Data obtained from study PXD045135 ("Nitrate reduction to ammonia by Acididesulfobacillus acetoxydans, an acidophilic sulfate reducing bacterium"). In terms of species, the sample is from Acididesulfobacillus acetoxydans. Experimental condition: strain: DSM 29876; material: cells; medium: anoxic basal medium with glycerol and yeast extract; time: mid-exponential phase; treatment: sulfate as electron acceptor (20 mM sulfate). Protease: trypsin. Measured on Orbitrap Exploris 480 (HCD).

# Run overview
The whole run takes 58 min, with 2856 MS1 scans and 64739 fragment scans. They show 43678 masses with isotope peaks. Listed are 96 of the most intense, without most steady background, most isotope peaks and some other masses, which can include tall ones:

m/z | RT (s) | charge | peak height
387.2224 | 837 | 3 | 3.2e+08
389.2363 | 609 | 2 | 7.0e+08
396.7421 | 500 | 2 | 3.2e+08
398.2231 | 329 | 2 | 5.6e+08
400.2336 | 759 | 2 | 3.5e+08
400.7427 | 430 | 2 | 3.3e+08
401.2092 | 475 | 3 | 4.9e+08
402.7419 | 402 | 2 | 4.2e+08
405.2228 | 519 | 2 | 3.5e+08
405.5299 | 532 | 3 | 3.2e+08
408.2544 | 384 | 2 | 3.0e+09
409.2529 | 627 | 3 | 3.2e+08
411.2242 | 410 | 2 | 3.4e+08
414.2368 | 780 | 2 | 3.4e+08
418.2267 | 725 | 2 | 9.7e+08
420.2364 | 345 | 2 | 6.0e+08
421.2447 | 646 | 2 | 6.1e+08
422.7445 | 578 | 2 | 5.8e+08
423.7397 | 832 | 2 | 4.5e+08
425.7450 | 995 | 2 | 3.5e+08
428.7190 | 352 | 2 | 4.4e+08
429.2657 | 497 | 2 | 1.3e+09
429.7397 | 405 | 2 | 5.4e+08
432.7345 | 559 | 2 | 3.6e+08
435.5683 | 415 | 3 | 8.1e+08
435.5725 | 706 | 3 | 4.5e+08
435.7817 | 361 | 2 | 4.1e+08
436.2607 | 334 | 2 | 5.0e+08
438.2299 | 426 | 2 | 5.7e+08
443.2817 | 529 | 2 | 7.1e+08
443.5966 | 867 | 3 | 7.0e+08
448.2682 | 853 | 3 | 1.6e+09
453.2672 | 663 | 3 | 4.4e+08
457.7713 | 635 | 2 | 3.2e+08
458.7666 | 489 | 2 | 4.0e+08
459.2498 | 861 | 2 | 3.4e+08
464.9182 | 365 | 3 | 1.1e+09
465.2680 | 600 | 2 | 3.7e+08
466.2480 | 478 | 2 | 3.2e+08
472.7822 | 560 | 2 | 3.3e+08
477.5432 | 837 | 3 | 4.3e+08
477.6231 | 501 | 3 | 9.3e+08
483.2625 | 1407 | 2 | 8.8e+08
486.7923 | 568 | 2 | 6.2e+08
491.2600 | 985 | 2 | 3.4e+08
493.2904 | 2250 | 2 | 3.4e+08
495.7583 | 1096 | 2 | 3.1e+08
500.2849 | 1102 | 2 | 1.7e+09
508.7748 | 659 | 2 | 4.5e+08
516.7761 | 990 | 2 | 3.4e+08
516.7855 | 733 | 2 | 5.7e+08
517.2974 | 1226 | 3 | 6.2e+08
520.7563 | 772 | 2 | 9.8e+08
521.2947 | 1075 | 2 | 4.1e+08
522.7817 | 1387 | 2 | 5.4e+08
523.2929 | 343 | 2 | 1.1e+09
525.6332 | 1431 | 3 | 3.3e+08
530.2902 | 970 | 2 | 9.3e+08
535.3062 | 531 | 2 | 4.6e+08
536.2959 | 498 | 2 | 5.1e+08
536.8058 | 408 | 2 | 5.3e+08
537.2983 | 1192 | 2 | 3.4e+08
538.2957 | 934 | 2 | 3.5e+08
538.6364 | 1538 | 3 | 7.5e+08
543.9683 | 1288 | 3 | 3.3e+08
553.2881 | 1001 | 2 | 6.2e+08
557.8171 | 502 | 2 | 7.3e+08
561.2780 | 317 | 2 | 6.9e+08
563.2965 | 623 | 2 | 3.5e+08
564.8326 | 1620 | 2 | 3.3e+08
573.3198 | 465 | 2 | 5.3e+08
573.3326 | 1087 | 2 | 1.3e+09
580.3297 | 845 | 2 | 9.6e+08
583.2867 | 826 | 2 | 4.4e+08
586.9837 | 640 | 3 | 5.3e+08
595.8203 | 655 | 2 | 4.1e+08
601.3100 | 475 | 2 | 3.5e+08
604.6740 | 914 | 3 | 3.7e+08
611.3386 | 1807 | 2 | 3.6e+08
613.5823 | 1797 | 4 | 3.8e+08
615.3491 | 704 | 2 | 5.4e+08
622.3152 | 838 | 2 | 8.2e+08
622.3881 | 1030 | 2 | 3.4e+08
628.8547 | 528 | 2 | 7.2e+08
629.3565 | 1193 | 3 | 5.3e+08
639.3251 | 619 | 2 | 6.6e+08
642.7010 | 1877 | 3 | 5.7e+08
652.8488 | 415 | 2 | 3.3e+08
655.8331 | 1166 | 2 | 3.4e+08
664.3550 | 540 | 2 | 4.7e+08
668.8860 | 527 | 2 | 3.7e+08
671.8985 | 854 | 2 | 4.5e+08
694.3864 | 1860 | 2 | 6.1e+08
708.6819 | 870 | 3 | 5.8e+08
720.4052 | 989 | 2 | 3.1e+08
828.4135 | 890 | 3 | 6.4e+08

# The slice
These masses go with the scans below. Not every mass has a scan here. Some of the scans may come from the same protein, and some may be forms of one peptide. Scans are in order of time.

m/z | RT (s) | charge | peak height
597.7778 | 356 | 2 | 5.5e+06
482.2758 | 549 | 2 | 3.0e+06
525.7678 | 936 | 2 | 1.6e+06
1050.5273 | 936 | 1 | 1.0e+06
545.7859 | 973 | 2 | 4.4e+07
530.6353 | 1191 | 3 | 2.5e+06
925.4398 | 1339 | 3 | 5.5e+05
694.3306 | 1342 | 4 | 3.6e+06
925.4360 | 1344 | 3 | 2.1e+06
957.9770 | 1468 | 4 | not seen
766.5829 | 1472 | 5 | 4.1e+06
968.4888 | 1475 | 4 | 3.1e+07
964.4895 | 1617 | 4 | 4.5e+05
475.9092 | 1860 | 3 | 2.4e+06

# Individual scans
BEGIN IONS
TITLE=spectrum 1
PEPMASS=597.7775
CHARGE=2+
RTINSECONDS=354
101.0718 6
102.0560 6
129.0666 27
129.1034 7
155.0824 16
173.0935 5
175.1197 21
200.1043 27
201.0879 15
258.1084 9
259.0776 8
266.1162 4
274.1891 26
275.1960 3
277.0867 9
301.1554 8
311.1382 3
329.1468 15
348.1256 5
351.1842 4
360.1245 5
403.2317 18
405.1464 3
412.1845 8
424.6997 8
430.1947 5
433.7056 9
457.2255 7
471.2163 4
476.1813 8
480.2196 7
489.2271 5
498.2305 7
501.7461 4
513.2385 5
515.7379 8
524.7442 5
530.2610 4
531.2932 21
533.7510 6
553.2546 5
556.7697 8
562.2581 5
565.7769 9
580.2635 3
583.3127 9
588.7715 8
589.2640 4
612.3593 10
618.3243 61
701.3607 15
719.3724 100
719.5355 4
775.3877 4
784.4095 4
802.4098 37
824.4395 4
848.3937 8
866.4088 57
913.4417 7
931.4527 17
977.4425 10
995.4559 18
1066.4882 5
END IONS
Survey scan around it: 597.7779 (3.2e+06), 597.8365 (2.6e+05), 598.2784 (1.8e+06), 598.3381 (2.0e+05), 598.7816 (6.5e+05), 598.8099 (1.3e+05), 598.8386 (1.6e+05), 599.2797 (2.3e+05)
Plausible peptides:
1. AGAEM(ox)TSQEVR (0.99)
Source protein: Adenylyl-sulfate reductase (DEACI_0465, A0A8S0XAH9)
Peak annotations: 175.1197 = y1; 274.1891 = y2; 403.2317 = y3; 531.2932 = y4; 618.3243 = y5; 719.3724 = y6; 866.4088 = y7; 433.7056 = y7++; 995.4559 = y8; 498.2305 = y8++; 1066.4882 = y9; 533.7510 = y9++; 562.2581 = y10++; 129.0666 = b2; 200.1043 = b3; 329.1468 = b4; 476.1813 = b5; 301.1554 = y5-NH3++; 701.3607 = y6-H2O; 351.1842 = y6-H2O++; 802.4098 = y7-CH4SO; 848.3937 = y7-H2O; 424.6997 = y7-H2O++; 931.4527 = y8-CH4SO; 977.4425 = y8-H2O; 489.2271 = y8-H2O++; 501.7461 = y9-CH4SO++; 524.7442 = y9-H2O++; 530.2610 = y10-CH4SO++; 553.2546 = y10-H2O++; 311.1382 = b4-H2O; 412.1845 = b5-CH4SO; 101.0718 = a2; 565.7769 = precursor-CH4SO++; 588.7715 = precursor-H2O++; 589.2640 = precursor-NH3++; 173.0935 = int AE-CO; 201.0879 = int AE; 258.1084 = int QE; 259.0776 = int EM(ox)-H2O; 277.0867 = int EM(ox); 348.1256 = int AEM(ox); 405.1464 = int GAEM(ox); 102.0560 = Imm-E

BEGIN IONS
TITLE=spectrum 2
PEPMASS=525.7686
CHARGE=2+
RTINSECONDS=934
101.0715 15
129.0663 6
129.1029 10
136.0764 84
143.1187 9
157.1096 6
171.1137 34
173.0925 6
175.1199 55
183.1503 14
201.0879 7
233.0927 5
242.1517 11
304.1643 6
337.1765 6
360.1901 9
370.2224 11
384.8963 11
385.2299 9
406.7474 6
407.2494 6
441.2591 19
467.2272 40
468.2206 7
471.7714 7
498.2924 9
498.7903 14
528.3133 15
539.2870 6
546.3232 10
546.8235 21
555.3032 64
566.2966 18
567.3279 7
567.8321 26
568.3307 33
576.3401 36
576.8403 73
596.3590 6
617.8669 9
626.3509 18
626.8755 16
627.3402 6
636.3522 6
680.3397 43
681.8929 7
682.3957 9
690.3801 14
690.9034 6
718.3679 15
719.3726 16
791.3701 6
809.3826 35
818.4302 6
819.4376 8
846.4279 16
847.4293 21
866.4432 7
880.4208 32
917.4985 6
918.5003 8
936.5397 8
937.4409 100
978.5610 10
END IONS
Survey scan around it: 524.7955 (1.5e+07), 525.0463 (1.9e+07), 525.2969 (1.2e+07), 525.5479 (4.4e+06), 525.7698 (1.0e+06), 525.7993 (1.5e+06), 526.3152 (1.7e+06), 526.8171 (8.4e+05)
Plausible peptides:
1. LGAENVYER (0.99)
Source protein: Adenylyl-sulfate reductase (DEACI_0465, A0A8S0XAH9)
Peak annotations: 175.1199 = y1; 304.1643 = y2; 467.2272 = y3; 566.2966 = y4; 680.3397 = y5; 809.3826 = y6; 880.4208 = y7; 937.4409 = y8; 171.1137 = b2; 242.1517 = b3; 157.1096 = y1-H2O; 791.3701 = y6-H2O; 143.1187 = a2; 101.0715 = int GA-CO; 129.0663 = int GA; 173.0925 = int AE-CO; 201.0879 = int AE; 136.0764 = Imm-Y

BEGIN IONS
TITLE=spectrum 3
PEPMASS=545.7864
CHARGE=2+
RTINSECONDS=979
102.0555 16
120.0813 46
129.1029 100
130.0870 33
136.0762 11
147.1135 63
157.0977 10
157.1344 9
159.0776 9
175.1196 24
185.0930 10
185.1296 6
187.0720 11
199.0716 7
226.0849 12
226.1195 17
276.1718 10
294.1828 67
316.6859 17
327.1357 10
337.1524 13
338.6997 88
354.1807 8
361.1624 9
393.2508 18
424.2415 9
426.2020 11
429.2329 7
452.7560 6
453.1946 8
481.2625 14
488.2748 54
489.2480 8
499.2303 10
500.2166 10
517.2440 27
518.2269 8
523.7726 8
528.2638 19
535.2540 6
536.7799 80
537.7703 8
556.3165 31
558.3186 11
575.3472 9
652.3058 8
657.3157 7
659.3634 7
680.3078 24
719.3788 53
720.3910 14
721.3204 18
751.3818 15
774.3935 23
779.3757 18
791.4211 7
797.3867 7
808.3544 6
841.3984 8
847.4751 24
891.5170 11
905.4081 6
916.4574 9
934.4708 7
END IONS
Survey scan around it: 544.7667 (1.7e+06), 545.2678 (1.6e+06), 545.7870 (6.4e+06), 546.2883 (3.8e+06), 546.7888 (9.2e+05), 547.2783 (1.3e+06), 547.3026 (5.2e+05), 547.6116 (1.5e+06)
Plausible peptides:
1. ENKYYVFK (0.99)
Source protein: Adenylyl-sulfate reductase (DEACI_0465, A0A8S0XAH9)
Peak annotations: 147.1135 = y1; 294.1828 = y2; 393.2508 = y3; 556.3165 = y4; 719.3788 = y5; 847.4751 = y6; 424.2415 = y6++; 481.2625 = y7++; 535.2540 = b4; 797.3867 = b6; 129.1029 = y1-H2O; 130.0870 = y1-NH3; 276.1718 = y2-H2O; 226.0849 = b2-H2O; 354.1807 = b3-H2O; 517.2440 = b4-H2O; 518.2269 = b4-NH3; 680.3078 = b5-H2O; 779.3757 = b6-H2O; 102.0555 = a1; 536.7799 = precursor-H2O++; 327.1357 = int YY; 426.2020 = int YYV; 120.0813 = Imm-F; 136.0762 = Imm-Y

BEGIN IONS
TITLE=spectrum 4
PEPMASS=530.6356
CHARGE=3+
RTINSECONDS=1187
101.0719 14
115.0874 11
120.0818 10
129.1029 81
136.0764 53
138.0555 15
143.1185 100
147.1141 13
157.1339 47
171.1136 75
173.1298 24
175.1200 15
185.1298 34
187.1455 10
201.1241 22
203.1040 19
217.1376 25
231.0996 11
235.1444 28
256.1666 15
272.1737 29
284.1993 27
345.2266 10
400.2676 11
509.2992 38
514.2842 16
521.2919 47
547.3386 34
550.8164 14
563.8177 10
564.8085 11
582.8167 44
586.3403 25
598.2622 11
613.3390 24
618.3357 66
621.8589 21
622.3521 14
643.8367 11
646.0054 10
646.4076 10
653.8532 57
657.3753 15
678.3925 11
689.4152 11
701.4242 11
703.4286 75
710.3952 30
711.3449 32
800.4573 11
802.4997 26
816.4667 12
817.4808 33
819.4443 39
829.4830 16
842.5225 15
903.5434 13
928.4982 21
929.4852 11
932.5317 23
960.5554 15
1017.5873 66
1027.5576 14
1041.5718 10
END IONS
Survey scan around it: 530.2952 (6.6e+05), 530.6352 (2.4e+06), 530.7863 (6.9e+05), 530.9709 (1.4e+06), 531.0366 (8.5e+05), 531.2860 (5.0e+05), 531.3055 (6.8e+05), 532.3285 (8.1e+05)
Plausible peptides:
1. AVLAAM(ox)GGTVGVFKPR (0.99)
Source protein: Adenylyl-sulfate reductase (DEACI_0465, A0A8S0XAH9)
Peak annotations: 175.1200 = y1; 272.1737 = y2; 400.2676 = y3; 547.3386 = y4; 646.4076 = y5; 703.4286 = y6; 802.4997 = y7; 903.5434 = y8; 1017.5873 = y10; 509.2992 = y10++; 582.8167 = y11++; 618.3357 = y12++; 653.8532 = y13++; 710.3952 = y14++; 171.1136 = b2; 284.1993 = b3; 550.8164 = y11-CH4SO++; 586.3403 = y12-CH4SO++; 621.8589 = y13-CH4SO++; 678.3925 = y14-CH4SO++; 143.1185 = a2; 157.1339 = int LA-CO; 173.1298 = int TV-CO; 185.1298 = int LA; 201.1241 = int TV; 256.1666 = int LAA; 120.0818 = Imm-F

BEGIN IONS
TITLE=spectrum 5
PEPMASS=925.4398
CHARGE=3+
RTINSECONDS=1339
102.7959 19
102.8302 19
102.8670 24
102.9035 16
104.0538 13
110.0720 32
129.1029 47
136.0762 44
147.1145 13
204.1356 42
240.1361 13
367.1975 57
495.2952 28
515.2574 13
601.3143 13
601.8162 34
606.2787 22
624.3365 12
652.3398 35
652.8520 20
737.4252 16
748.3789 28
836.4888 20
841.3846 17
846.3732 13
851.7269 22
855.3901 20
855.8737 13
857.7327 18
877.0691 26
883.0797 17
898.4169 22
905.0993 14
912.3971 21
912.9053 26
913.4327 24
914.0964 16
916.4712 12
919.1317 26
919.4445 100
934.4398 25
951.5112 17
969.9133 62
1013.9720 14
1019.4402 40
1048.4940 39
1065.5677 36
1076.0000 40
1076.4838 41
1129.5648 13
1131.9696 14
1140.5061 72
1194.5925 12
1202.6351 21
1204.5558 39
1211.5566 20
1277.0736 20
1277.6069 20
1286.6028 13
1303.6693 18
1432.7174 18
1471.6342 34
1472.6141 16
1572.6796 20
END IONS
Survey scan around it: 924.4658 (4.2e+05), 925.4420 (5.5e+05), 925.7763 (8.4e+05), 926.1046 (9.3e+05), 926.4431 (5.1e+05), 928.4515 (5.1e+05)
Plausible peptides:
1. SRATNAFGENYMETHNDVLEKYGK (0.99)
Source protein: Adenylyl-sulfate reductase (DEACI_0465, A0A8S0XAH9)
Peak annotations: 147.1145 = y1; 204.1356 = y2; 367.1975 = y3; 495.2952 = y4; 624.3365 = y5; 737.4252 = y6; 836.4888 = y7; 951.5112 = y8; 1065.5677 = y9; 1202.6351 = y10; 601.8162 = y10++; 1303.6693 = y11; 652.3398 = y11++; 1432.7174 = y12; 1013.9720 = y17++; 601.3143 = b6; 748.3789 = b7; 934.4398 = b9; 1048.4940 = b10; 1211.5566 = b11; 606.2787 = b11++; 1471.6342 = b13; 1572.6796 = b14; 912.3971 = b16++; 969.9133 = b17++; 1019.4402 = b18++; 1076.0000 = b19++; 1140.5061 = b20++; 1204.5558 = b21++; 129.1029 = y1-H2O; 855.3901 = y14-NH3++; 846.3732 = b15-H2O++; 1277.0736 = b22-H2O++; 919.4445 = precursor-H2O+++; 104.0538 = Imm-M; 110.0720 = Imm-H; 136.0762 = Imm-Y; 912.9053 = b16++ iso1

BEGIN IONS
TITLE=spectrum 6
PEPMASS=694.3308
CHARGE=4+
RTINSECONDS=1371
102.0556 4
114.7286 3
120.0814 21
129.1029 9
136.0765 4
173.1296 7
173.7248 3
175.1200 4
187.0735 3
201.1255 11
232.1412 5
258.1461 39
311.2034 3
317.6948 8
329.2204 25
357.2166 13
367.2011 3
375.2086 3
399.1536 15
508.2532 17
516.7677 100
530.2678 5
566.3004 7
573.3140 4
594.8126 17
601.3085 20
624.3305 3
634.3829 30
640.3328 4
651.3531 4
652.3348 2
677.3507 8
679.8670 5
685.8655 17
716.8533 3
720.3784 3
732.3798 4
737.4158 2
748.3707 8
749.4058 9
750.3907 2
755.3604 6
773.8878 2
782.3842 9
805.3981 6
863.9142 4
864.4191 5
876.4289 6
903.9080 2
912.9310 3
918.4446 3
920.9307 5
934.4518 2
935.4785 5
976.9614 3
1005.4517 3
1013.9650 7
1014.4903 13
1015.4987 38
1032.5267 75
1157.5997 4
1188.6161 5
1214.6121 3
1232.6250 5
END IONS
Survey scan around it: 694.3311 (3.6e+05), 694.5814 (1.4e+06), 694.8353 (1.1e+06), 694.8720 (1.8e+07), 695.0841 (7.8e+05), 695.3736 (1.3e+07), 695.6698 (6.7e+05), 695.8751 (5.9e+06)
The same neutral mass as scan 5, in a different charge state. Recurring here: scan 5's b6, b7, b9, y3, y5, y6, y11++ and y17++.
Plausible peptides:
1. SRATNAFGENYMETHNDVLEKYGK (0.99)
Source protein: Adenylyl-sulfate reductase (DEACI_0465, A0A8S0XAH9)
Peak annotations: 367.2011 = y3; 624.3305 = y5; 737.4158 = y6; 652.3348 = y11++; 716.8533 = y12++; 782.3842 = y13++; 863.9142 = y14++; 920.9307 = y15++; 1013.9650 = y17++; 530.2678 = b5; 601.3085 = b6; 748.3707 = b7; 805.3981 = b8; 934.4518 = b9; 129.1029 = y1-H2O; 720.3784 = y6-NH3; 1005.4517 = y17-NH3++; 573.3140 = a6; 102.0556 = Imm-E; 120.0814 = Imm-F; 136.0765 = Imm-Y; 864.4191 = y14++ iso1
Looks chimeric with: SLGVPGEDVFRGR [z=2] - 175.1200 = y1; 201.1255 = b2; 232.1412 = y2; 258.1461 = b3; 357.2166 = b4; 634.3829 = y5; 640.3328 = b7; 749.4058 = y6; 755.3604 = b8; 1032.5267 = y9; 1157.5997 = b11; 1188.6161 = y11; 1214.6121 = b12

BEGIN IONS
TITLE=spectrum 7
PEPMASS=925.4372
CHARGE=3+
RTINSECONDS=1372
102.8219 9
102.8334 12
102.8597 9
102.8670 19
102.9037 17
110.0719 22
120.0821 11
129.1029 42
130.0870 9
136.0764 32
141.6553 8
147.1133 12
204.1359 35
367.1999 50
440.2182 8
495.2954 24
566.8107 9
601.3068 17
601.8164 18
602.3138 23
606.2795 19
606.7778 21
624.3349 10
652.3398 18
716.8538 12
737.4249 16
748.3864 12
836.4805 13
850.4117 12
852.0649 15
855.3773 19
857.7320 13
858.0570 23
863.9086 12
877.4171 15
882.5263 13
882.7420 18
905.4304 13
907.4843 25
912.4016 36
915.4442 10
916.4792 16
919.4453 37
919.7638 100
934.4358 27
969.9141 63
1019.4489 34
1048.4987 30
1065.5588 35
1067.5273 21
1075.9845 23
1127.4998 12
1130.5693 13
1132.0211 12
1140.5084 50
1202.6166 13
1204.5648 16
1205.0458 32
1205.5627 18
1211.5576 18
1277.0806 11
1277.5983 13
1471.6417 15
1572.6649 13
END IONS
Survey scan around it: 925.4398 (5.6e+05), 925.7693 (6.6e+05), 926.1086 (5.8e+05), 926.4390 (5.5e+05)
The same neutral mass as scan 6, at another charge and at about the same time. Shared peaks include scan 6's b7, b9, y3, y5, y6, y11++, y12++ and y14++.
Plausible peptides:
1. SRATNAFGENYMETHNDVLEKYGK (0.99)
Source protein: Adenylyl-sulfate reductase (DEACI_0465, A0A8S0XAH9)
Peak annotations: 147.1133 = y1; 204.1359 = y2; 367.1999 = y3; 495.2954 = y4; 624.3349 = y5; 737.4249 = y6; 836.4805 = y7; 1065.5588 = y9; 1202.6166 = y10; 601.8164 = y10++; 652.3398 = y11++; 716.8538 = y12++; 863.9086 = y14++; 601.3068 = b6; 748.3864 = b7; 934.4358 = b9; 1048.4987 = b10; 1211.5576 = b11; 606.2795 = b11++; 1471.6417 = b13; 1572.6649 = b14; 855.3773 = b15++; 912.4016 = b16++; 969.9141 = b17++; 1019.4489 = b18++; 1075.9845 = b19++; 1140.5084 = b20++; 1204.5648 = b21++; 129.1029 = y1-H2O; 130.0870 = y1-NH3; 1277.0806 = b22-H2O++; 1277.5983 = b22-NH3++; 919.4453 = precursor-H2O+++; 919.7638 = precursor-NH3+++; 110.0719 = Imm-H; 120.0821 = Imm-F; 136.0764 = Imm-Y; 602.3138 = y10++ iso1; 606.7778 = b11++ iso1

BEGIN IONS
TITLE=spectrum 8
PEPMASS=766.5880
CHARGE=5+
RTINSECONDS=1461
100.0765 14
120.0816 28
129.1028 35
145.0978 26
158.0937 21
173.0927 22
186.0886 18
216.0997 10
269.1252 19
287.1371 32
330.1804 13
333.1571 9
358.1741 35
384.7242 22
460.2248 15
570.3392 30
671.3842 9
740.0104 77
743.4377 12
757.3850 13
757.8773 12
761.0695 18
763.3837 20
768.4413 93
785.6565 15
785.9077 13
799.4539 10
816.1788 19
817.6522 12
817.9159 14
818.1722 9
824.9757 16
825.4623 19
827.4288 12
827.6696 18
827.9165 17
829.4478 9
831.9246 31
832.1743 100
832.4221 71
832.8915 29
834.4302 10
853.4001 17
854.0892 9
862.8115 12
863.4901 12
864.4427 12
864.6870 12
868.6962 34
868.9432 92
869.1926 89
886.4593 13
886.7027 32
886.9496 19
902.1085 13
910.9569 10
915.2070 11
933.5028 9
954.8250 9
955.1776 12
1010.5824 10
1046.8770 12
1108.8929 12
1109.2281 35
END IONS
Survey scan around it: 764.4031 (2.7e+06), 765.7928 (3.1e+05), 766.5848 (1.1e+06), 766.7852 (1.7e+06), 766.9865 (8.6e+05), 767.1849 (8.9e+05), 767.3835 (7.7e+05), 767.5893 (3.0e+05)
Plausible peptides:
1. ATNAFGENYM(ox)ETHNDVLEKYGKYGLAKPTPANLR (0.90)
Source protein: Adenylyl-sulfate reductase (DEACI_0465, A0A8S0XAH9)
Peak annotations: 570.3392 = y5; 671.3842 = y6; 768.4413 = y7; 384.7242 = y7++; 743.4377 = y14++; 824.9757 = y15++; 1046.8770 = y27+++; 1108.8929 = y29+++; 173.0927 = b2; 287.1371 = b3; 358.1741 = b4; 158.0937 = y1-NH3; 269.1252 = b3-H2O; 145.0978 = a2; 330.1804 = a4; 333.1571 = int NAF; 120.0816 = Imm-F; 1109.2281 = y29+++ iso1

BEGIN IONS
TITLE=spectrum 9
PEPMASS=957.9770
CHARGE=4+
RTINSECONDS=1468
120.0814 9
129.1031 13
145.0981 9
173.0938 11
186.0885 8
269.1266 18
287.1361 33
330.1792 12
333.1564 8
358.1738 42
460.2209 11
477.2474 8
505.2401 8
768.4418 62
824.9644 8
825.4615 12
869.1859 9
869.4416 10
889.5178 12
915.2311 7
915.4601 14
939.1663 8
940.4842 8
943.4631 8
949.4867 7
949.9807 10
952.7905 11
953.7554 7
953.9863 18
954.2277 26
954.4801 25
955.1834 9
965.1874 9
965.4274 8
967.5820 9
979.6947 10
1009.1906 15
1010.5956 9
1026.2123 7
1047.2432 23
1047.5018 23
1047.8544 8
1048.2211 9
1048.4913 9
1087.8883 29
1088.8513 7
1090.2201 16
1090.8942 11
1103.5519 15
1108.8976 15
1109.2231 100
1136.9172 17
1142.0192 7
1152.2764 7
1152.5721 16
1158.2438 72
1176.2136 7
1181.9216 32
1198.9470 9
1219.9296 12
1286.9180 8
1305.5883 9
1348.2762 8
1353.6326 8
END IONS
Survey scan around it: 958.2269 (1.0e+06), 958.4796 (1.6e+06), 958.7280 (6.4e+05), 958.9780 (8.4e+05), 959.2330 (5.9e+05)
Same neutral mass as scan 8, at another charge and at about the same time. Shared peaks include scan 8's b2, b3, b4, y7, y15++ and y29+++.
Plausible peptides:
1. ATNAFGENYM(ox)ETHNDVLEKYGKYGLAKPTPANLR (0.60)
2. another sequence or form (0.40)
Source protein: Adenylyl-sulfate reductase (DEACI_0465, A0A8S0XAH9), if the peptide is right
Peak annotations: 768.4418 = y7; 967.5820 = y9; 824.9644 = y15++; 954.4801 = y25+++; 1108.8976 = y29+++; 173.0938 = b2; 287.1361 = b3; 358.1738 = b4; 505.2401 = b5; 269.1266 = b3-H2O; 145.0981 = a2; 330.1792 = a4; 477.2474 = a5; 333.1564 = int NAF; 120.0814 = Imm-F; 825.4615 = y15++ iso1

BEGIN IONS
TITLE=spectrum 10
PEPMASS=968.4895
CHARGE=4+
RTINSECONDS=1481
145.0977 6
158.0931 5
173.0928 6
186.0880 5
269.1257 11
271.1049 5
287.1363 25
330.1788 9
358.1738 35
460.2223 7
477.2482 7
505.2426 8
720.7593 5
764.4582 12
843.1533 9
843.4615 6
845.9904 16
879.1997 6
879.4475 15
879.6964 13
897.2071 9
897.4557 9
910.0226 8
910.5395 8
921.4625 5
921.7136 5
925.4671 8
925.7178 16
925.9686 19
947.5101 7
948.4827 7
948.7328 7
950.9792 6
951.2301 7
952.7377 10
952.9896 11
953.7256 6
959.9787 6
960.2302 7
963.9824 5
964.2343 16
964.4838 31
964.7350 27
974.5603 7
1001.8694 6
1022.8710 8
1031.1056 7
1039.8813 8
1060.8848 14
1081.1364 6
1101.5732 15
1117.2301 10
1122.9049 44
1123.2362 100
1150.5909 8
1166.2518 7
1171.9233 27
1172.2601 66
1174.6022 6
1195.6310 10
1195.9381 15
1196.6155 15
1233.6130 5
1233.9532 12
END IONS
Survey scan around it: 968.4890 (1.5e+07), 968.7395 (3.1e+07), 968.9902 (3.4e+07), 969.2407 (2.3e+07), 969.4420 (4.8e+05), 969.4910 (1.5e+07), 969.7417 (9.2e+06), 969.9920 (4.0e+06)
Plausible peptides:
1. ATNAFGENYM(ox)ETHNDVLEKYGK(ac)YGLAKPTPANLR (0.10)
2. ATNAFGENYM(ox)ETHNDVLEK(ac)YGKYGLAKPTPANLR (0.10)
3. ATNAFGENYM(ox)ETHNDVLEKYGKYGLAK(ac)PTPANLR (0.10)
4. another sequence or form (0.70)
The fragments leave the site open.
Source protein: Adenylyl-sulfate reductase (DEACI_0465, A0A8S0XAH9), if the peptide is right
Peak annotations under the best match: 845.9904 = y15++; 910.0226 = y16++; 974.5603 = y17++; 1031.1056 = y18++; 720.7593 = y19+++; 1022.8710 = y26+++; 1060.8848 = y27+++; 1122.9049 = y29+++; 1171.9233 = y30+++; 1233.6130 = y32+++; 925.4671 = y32++++; 173.0928 = b2; 287.1363 = b3; 358.1738 = b4; 505.2426 = b5; 158.0931 = y1-NH3; 269.1257 = b3-H2O; 145.0977 = a2; 330.1788 = a4; 477.2482 = a5; 963.9824 = precursor-H2O++++; 964.2343 = precursor-NH3++++; 925.7178 = y32++++ iso1; 925.9686 = y32++++ iso2; 964.4838 = precursor-NH3++++ iso1; 964.7350 = precursor-NH3++++ iso2; 1123.2362 = y29+++ iso1; 1172.2601 = y30+++ iso1; 1233.9532 = y32+++ iso1

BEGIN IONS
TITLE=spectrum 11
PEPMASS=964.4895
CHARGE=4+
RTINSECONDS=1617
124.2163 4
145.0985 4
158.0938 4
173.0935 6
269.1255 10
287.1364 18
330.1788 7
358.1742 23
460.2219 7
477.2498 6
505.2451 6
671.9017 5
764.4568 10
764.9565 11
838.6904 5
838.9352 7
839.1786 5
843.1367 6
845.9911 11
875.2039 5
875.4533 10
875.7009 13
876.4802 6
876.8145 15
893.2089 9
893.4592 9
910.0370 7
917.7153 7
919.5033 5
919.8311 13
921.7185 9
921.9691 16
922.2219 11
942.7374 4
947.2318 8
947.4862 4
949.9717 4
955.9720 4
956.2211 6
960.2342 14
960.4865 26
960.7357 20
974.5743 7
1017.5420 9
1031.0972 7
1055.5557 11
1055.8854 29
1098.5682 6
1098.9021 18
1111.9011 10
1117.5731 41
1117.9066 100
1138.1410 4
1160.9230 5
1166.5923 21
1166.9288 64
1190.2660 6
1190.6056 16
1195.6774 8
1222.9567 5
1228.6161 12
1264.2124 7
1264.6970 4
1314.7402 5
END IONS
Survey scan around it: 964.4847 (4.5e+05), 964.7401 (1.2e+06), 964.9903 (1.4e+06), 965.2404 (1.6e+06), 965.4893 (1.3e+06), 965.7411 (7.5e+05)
Plausible peptides:
1. ATNAFGENYMETHNDVLEKYGK(ac)YGLAKPTPANLR (0.35)
2. ATNAFGENYMETHNDVLEKYGKYGLAK(ac)PTPANLR (0.20)
3. another sequence or form (0.45)
The fragments leave the site open.
Source protein: Adenylyl-sulfate reductase (DEACI_0465, A0A8S0XAH9), if the peptide is right
Peak annotations under the best match: 764.4568 = y14++; 845.9911 = y15++; 910.0370 = y16++; 1031.0972 = y18++; 1138.1410 = y20++; 876.4802 = y23+++; 919.5033 = y24+++; 1017.5420 = y26+++; 1055.5557 = y27+++; 1098.5682 = y28+++; 1117.5731 = y29+++; 1166.5923 = y30+++; 1190.2660 = y31+++; 173.0935 = b2; 287.1364 = b3; 358.1742 = b4; 505.2451 = b5; 158.0938 = y1-NH3; 269.1255 = b3-H2O; 145.0985 = a2; 330.1788 = a4; 477.2498 = a5; 960.2342 = precursor-NH3++++; 764.9565 = y14++ iso1; 876.8145 = y23+++ iso1; 919.8311 = y24+++ iso1; 960.4865 = precursor-NH3++++ iso1; 960.7357 = precursor-NH3++++ iso2; 1055.8854 = y27+++ iso1; 1098.9021 = y28+++ iso1; 1117.9066 = y29+++ iso1; 1166.9288 = y30+++ iso1; 1190.6056 = y31+++ iso1

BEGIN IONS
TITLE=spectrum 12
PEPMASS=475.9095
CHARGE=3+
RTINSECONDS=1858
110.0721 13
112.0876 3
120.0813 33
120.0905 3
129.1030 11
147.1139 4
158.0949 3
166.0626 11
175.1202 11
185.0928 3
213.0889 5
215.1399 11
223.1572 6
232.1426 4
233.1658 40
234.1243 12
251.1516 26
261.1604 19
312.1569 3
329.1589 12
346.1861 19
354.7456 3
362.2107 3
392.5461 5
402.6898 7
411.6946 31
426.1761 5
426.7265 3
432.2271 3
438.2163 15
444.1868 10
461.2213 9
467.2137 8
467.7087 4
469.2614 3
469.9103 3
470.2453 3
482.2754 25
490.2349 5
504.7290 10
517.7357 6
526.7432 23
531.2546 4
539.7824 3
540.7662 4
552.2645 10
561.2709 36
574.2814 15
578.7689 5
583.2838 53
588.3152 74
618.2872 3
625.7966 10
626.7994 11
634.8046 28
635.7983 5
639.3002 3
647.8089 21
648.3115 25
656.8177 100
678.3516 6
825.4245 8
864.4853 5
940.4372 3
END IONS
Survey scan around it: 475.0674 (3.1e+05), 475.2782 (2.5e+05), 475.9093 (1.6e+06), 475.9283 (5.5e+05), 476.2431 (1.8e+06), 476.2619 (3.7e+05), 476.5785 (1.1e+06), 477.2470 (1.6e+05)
Plausible peptides:
1. IFITEPLLDNGR and a calcium ion in place of two protons (+37.947 Da), position not fixed by the fragments (0.90)
Source protein: Adenylyl-sulfate reductase (DEACI_0465, A0A8S0XAH9)
Peak annotations: 175.1202 = y1; 232.1426 = y2; 346.1861 = y3; 411.6946 = y7++; 526.7432 = y9++; 583.2838 = y10++; 656.8177 = y11++; 438.2163 = y11+++; 261.1604 = b2; 158.0949 = y1-NH3; 329.1589 = y3-NH3; 402.6898 = y7-H2O++; 467.2137 = y8-H2O++; 467.7087 = y8-NH3++; 517.7357 = y9-H2O++; 574.2814 = y10-H2O++; 647.8089 = y11-H2O++; 648.3115 = y11-NH3++; 233.1658 = a2; 469.9103 = precursor-H2O+++; 215.1399 = int IT; 362.2107 = int FIT; 112.0876 = Imm-R-NH3; 120.0813 = Imm-F; 470.2453 = precursor-H2O+++ iso1

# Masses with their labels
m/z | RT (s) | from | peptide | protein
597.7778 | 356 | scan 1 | AGAEM(ox)TSQEVR | Adenylyl-sulfate reductase (A0A8S0XAH9)
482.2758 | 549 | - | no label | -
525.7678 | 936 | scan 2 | LGAENVYER | Adenylyl-sulfate reductase (A0A8S0XAH9)
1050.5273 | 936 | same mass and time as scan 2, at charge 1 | LGAENVYER | Adenylyl-sulfate reductase (A0A8S0XAH9)
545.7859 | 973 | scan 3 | ENKYYVFK | Adenylyl-sulfate reductase (A0A8S0XAH9)
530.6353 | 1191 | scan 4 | AVLAAM(ox)GGTVGVFKPR | Adenylyl-sulfate reductase (A0A8S0XAH9)
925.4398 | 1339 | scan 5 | SRATNAFGENYMETHNDVLEKYGK | Adenylyl-sulfate reductase (A0A8S0XAH9)
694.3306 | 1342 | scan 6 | SRATNAFGENYMETHNDVLEKYGK | Adenylyl-sulfate reductase (A0A8S0XAH9)
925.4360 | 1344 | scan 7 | SRATNAFGENYMETHNDVLEKYGK | Adenylyl-sulfate reductase (A0A8S0XAH9)
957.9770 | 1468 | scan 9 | ATNAFGENYM(ox)ETHNDVLEKYGKYGLAKPTPANLR (uncertain) | Adenylyl-sulfate reductase (A0A8S0XAH9), if the peptide is right
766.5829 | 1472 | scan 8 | ATNAFGENYM(ox)ETHNDVLEKYGKYGLAKPTPANLR | Adenylyl-sulfate reductase (A0A8S0XAH9)
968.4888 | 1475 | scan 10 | ATNAFGENYM(ox)ETHNDVLEKYGK(ac)YGLAKPTPANLR (only a guess) | Adenylyl-sulfate reductase (A0A8S0XAH9), if the peptide is right
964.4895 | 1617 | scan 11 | ATNAFGENYMETHNDVLEKYGK(ac)YGLAKPTPANLR (only a guess) | Adenylyl-sulfate reductase (A0A8S0XAH9), if the peptide is right
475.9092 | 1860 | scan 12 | IFITEPLLDNGR + a calcium ion in place of two protons (+37.947 Da) (site open) | Adenylyl-sulfate reductase (A0A8S0XAH9)

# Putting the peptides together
- Scans 1, 2, 3, 4, 5, 6, 7, 8 and 12: 7 peptides of Adenylyl-sulfate reductase (DEACI_0465, A0A8S0XAH9). These scans cover residues 151-171, 182-189, 192-207, 233-243 and 265-300 of its 629 residues. Scans 9, 10 and 11 may belong here too.